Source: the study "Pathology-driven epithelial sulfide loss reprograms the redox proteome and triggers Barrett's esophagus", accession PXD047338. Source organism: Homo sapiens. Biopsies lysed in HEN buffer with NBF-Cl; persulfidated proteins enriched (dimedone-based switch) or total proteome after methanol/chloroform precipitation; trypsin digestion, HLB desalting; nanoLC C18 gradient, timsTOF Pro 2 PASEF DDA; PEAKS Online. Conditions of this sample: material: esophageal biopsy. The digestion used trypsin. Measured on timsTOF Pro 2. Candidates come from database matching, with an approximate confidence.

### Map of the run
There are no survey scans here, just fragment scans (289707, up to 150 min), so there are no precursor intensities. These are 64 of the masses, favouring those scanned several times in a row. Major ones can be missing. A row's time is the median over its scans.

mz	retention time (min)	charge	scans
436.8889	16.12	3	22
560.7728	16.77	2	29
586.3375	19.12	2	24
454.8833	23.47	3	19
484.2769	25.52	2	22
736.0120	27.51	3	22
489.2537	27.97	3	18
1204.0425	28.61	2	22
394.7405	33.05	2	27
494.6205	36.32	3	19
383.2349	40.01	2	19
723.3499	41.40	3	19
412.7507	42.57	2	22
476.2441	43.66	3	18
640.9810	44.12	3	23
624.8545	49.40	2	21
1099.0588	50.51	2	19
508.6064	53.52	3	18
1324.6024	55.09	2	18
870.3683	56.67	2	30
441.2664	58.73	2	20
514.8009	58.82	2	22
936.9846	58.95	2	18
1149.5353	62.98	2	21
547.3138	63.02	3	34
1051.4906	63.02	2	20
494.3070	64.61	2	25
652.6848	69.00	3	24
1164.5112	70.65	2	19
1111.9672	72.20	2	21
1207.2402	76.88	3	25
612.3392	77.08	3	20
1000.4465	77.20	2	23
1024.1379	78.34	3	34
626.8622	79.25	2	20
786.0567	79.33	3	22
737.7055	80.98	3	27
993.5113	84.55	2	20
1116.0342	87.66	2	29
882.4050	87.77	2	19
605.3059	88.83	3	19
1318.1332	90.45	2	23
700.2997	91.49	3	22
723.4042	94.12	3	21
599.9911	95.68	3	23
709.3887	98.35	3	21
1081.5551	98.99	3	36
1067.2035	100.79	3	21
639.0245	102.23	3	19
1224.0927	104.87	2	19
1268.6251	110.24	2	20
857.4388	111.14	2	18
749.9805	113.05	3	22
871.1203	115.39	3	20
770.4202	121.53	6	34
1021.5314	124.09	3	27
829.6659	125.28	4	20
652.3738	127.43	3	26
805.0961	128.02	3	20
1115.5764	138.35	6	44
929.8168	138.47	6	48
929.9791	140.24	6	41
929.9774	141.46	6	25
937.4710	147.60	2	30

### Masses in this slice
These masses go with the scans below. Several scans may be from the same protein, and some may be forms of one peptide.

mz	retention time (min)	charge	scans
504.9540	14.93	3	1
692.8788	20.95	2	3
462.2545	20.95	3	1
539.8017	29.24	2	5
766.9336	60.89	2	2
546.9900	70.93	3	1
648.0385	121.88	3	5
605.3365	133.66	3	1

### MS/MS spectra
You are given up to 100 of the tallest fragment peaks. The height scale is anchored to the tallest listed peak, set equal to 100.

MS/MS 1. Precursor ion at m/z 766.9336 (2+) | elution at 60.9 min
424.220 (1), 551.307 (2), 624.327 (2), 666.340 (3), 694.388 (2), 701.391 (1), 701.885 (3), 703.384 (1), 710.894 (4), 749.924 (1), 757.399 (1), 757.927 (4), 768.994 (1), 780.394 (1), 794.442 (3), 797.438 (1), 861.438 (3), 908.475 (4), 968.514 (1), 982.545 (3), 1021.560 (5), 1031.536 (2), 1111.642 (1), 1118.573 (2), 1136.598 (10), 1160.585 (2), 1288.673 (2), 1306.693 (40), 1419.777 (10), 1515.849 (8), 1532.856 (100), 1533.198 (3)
Ranked matches:
* IIGIDLNKDKFEK (high)
Matched peaks:
551.31	y4
666.34	y5
794.44	y6
908.48	y7
1021.56	y8
1136.60	y9
1306.69	y11
1419.78	y12
982.55	b9
1118.57	y9-18
1288.67	y11-18
701.39	y12-18^2+
701.89	y12-17^2+
757.93	prec-18^2+
1532.86	prec

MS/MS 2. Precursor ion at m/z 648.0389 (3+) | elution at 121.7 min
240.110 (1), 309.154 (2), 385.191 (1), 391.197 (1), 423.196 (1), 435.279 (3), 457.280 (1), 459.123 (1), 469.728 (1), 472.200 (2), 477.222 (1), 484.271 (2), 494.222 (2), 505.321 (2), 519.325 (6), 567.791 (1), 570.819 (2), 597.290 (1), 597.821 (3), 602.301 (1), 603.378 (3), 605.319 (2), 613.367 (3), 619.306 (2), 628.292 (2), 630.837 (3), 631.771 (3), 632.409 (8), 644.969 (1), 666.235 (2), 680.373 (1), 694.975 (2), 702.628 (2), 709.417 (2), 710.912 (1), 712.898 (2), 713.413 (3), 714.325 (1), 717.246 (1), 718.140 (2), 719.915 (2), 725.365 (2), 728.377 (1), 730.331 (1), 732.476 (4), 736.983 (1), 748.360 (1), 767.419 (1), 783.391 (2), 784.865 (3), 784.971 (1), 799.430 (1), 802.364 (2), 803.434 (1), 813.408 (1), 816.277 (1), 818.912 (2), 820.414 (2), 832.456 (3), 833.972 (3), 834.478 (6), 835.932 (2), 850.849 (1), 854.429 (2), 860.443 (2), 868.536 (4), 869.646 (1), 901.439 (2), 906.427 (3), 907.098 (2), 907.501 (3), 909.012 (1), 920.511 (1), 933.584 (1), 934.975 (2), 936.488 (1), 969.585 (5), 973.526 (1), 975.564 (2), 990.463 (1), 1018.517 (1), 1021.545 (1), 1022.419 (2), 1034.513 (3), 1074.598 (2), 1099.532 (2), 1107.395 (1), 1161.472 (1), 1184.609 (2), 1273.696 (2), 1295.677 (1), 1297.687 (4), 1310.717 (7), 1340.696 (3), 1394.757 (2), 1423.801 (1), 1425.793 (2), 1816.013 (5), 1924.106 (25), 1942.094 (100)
Ranked matches:
* KFDLDQLITHVLPFKK (high)
Matched peaks:
519.33	y4
632.41	y5
868.54	y7
969.59	y8
719.92	y12^2+
833.97	y14^2+
907.50	y15^2+
391.20	b3
619.31	b5
860.44	b7
973.53	b8
1074.60	b9
1310.72	b11
1423.80	b12
834.48	b14^2+
710.91	y12-18^2+
730.33	b6-17
597.82	b10-17^2+
832.46	a7
1942.09	prec

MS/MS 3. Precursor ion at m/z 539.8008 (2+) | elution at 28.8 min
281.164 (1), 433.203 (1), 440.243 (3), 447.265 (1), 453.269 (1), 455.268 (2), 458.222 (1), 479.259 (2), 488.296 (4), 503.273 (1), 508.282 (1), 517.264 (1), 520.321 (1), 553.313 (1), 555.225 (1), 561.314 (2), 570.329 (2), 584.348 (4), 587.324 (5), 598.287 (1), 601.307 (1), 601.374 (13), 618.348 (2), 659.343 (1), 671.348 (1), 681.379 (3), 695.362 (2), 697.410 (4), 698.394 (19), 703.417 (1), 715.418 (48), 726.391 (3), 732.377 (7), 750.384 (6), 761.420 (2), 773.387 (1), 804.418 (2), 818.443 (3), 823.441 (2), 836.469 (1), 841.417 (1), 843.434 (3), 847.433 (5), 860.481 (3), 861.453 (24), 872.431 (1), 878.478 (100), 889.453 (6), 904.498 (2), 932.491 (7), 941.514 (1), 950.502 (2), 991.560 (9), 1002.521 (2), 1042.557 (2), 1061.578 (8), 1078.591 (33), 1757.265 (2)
Ranked matches:
* SLYNLGGAKR (high)
Matched peaks:
488.30	y5
601.37	y6
715.42	y7
878.48	y8
991.56	y9
904.50	b9
584.35	y6-17
698.39	y7-17
861.45	y8-17
1078.59	prec

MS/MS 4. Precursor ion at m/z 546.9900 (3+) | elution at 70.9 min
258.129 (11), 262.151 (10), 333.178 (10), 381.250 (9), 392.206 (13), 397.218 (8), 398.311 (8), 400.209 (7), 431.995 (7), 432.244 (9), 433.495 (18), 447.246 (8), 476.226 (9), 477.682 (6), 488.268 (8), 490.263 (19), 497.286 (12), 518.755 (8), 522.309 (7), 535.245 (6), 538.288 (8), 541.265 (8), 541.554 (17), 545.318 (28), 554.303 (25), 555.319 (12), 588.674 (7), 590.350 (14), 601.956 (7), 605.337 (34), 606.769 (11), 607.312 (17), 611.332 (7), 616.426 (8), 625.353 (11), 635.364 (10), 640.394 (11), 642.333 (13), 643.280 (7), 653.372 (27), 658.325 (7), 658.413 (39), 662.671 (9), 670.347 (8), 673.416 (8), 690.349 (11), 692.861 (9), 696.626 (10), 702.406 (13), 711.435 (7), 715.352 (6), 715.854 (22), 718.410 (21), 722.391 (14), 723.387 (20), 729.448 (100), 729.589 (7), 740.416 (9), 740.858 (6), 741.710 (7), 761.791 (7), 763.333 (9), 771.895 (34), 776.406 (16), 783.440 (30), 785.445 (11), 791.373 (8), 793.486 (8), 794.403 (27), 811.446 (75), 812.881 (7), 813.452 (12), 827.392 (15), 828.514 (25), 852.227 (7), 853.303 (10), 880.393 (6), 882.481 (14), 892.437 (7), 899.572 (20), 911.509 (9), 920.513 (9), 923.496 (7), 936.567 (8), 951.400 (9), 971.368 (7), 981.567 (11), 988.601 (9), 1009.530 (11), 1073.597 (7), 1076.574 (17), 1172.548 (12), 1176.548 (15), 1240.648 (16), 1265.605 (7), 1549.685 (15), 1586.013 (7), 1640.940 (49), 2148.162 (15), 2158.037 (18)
Ranked matches:
* KRPN(deam)GVSAVALLVGEK (low)
* KR(cit)PNGVSAVALLVGEK (very low)
Matched peaks for the leading candidate:
333.18	y3
432.24	y4
658.41	y6
729.45	y7
828.51	y8
899.57	y9
497.29	b4
554.30	b5
653.37	b6
740.42	b7
811.45	b8
981.57	b10
640.39	y6-18
711.44	y7-18
635.36	b6-18
722.39	b7-18
723.39	b7-17
794.40	b8-17
397.22	b8-18^2+
447.25	b9-17^2+

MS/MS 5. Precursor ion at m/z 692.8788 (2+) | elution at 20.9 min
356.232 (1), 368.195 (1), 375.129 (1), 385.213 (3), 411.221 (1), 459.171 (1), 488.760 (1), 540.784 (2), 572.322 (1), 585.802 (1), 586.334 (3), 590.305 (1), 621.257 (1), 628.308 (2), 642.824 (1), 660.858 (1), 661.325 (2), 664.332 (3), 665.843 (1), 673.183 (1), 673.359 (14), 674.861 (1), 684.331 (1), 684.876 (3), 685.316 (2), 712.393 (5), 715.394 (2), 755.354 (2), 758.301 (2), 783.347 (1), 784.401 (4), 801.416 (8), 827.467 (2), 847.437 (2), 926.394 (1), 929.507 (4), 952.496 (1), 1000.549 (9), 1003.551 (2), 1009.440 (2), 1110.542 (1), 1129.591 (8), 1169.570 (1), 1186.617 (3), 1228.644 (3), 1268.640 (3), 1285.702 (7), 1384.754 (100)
Ranked matches:
* VGVEAKQP(ox)NSAIR (medium)
Matched peaks:
673.36	y6
801.42	y7
929.51	y8
1000.55	y9
1129.59	y10
1228.64	y11
385.21	b4
712.39	b7
784.40	y7-17
1268.64	y12-17
1384.75	prec

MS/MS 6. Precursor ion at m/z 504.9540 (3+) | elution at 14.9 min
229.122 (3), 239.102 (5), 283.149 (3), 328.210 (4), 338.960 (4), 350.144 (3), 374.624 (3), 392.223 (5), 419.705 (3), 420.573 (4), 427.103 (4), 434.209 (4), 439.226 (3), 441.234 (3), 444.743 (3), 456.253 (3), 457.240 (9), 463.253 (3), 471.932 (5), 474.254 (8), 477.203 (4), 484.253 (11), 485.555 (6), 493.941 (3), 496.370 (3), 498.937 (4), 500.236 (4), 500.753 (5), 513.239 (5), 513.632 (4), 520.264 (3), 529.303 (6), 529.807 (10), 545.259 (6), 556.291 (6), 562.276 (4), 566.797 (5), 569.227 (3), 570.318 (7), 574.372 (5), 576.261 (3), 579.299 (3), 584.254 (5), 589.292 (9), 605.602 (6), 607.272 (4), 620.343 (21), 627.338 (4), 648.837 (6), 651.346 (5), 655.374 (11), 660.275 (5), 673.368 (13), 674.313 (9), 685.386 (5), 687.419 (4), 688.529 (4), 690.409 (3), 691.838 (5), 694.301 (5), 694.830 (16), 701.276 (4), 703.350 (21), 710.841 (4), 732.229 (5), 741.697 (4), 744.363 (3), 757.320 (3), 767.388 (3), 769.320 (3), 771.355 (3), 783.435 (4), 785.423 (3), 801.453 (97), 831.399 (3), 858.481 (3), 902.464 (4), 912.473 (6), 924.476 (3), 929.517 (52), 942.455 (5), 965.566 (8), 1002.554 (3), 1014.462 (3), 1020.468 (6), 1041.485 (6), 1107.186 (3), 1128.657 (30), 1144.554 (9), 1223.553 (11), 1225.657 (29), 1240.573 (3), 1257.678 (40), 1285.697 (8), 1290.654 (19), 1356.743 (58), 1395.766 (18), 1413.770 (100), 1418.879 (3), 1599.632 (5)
Ranked matches:
* VGVEAKQP(ox)NSAIRK (medium)
Matched peaks:
574.37	y5
801.45	y7
929.52	y8
529.30	y9^2+
1128.66	y10
1257.68	y11
1356.74	y12
1413.77	y13
471.93	y13^3+
456.25	b5
783.44	y7-18
392.22	y7-18^2+
912.47	y8-17
620.34	y11-18^2+
1395.77	y13-18
457.24	internal-EAKQ

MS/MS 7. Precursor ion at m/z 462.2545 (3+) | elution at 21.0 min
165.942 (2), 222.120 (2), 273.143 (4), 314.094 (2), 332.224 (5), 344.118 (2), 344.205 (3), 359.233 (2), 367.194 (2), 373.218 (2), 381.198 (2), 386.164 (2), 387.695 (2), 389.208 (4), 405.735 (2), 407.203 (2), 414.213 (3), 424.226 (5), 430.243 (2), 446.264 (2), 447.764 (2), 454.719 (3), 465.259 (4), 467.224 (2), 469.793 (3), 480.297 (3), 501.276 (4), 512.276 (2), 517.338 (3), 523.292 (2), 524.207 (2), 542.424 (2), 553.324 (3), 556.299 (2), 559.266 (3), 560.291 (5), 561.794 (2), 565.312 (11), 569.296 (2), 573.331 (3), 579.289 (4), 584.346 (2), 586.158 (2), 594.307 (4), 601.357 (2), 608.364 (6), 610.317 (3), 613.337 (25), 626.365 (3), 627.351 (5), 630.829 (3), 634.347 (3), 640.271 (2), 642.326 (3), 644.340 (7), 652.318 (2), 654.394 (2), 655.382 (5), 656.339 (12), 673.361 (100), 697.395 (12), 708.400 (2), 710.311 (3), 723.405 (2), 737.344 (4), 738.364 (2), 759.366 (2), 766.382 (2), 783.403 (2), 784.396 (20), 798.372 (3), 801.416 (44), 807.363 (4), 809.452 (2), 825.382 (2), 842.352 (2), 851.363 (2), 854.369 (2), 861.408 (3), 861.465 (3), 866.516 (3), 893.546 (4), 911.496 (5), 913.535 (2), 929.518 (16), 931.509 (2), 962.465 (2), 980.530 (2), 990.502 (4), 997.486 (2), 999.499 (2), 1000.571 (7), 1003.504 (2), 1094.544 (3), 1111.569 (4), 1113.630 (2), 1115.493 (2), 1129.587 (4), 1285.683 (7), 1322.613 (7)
Ranked matches:
* VGVEAKQP(ox)NSAIR (medium)
Matched peaks:
359.23	y3
446.26	y4
673.36	y6
801.42	y7
929.52	y8
465.26	y8^2+
1000.57	y9
1129.59	y10
565.31	y10^2+
1285.68	y12
584.35	b6
656.34	y6-17
783.40	y7-18
784.40	y7-17
911.50	y8-18
1111.57	y10-18
556.30	y10-18^2+
634.35	y12-18^2+
367.19	b4-18
386.16	internal-P(ox)NSA

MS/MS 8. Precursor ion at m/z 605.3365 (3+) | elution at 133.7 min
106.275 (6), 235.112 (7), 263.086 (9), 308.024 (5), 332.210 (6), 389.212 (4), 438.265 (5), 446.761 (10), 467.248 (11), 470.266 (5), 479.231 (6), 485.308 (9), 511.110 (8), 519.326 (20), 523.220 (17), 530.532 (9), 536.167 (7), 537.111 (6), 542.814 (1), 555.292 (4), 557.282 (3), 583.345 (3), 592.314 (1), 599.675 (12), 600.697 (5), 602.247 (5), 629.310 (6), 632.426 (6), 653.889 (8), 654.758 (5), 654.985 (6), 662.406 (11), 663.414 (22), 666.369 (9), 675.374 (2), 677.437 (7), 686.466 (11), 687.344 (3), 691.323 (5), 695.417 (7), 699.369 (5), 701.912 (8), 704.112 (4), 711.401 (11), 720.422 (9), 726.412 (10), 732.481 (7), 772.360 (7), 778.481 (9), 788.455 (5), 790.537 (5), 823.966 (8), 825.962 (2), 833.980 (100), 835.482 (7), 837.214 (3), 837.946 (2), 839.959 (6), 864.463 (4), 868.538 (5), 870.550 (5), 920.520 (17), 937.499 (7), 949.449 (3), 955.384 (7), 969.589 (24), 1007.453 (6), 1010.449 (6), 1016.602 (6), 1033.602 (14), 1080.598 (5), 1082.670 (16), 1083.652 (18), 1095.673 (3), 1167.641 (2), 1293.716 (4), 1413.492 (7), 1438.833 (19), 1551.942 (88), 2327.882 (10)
Against scan 2, this peptide measures about 128.11 Da lighter. The peaks in common include that scan's y4, y7, y8 and y14^2+.
Ranked matches:
* FDLDQLITHVLPFKK (fairly high)
Matched peaks:
519.33	y4
868.54	y7
969.59	y8
1082.67	y9
662.41	y11^2+
1438.83	y12
1551.94	y13
833.98	y14^2+
653.89	y11-17^2+
711.40	y12-17^2+
602.25	b5-17
825.96	b14-17^2+
235.11	a2
599.68	prec-17^3+

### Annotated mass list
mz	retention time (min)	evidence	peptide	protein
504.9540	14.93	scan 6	VGVEAKQP(ox)NSAIRK (uncertain)	RPS23, if the peptide is right
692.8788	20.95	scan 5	VGVEAKQP(ox)NSAIR (uncertain)	RPS23, if the peptide is right
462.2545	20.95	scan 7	VGVEAKQP(ox)NSAIR (uncertain)	RPS23, if the peptide is right
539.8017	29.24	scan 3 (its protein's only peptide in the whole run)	SLYNLGGAKR	KRT75 (or a close relative), a contaminant (rests on one peptide)
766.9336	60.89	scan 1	IIGIDLNKDKFEK	ADH7
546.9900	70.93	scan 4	KRPN(deam)GVSAVALLVGEK (uncertain)	C9orf78, if the peptide is right
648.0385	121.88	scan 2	KFDLDQLITHVLPFKK	ADH7
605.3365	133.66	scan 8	FDLDQLITHVLPFKK	ADH7

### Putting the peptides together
- Scans 1, 2 and 8: 3 peptides of All-trans-retinol dehydrogenase [NAD(+)] ADH7 (ADH7, P40394). These scans cover residues 231-243 and 351-366 of its 386 residues.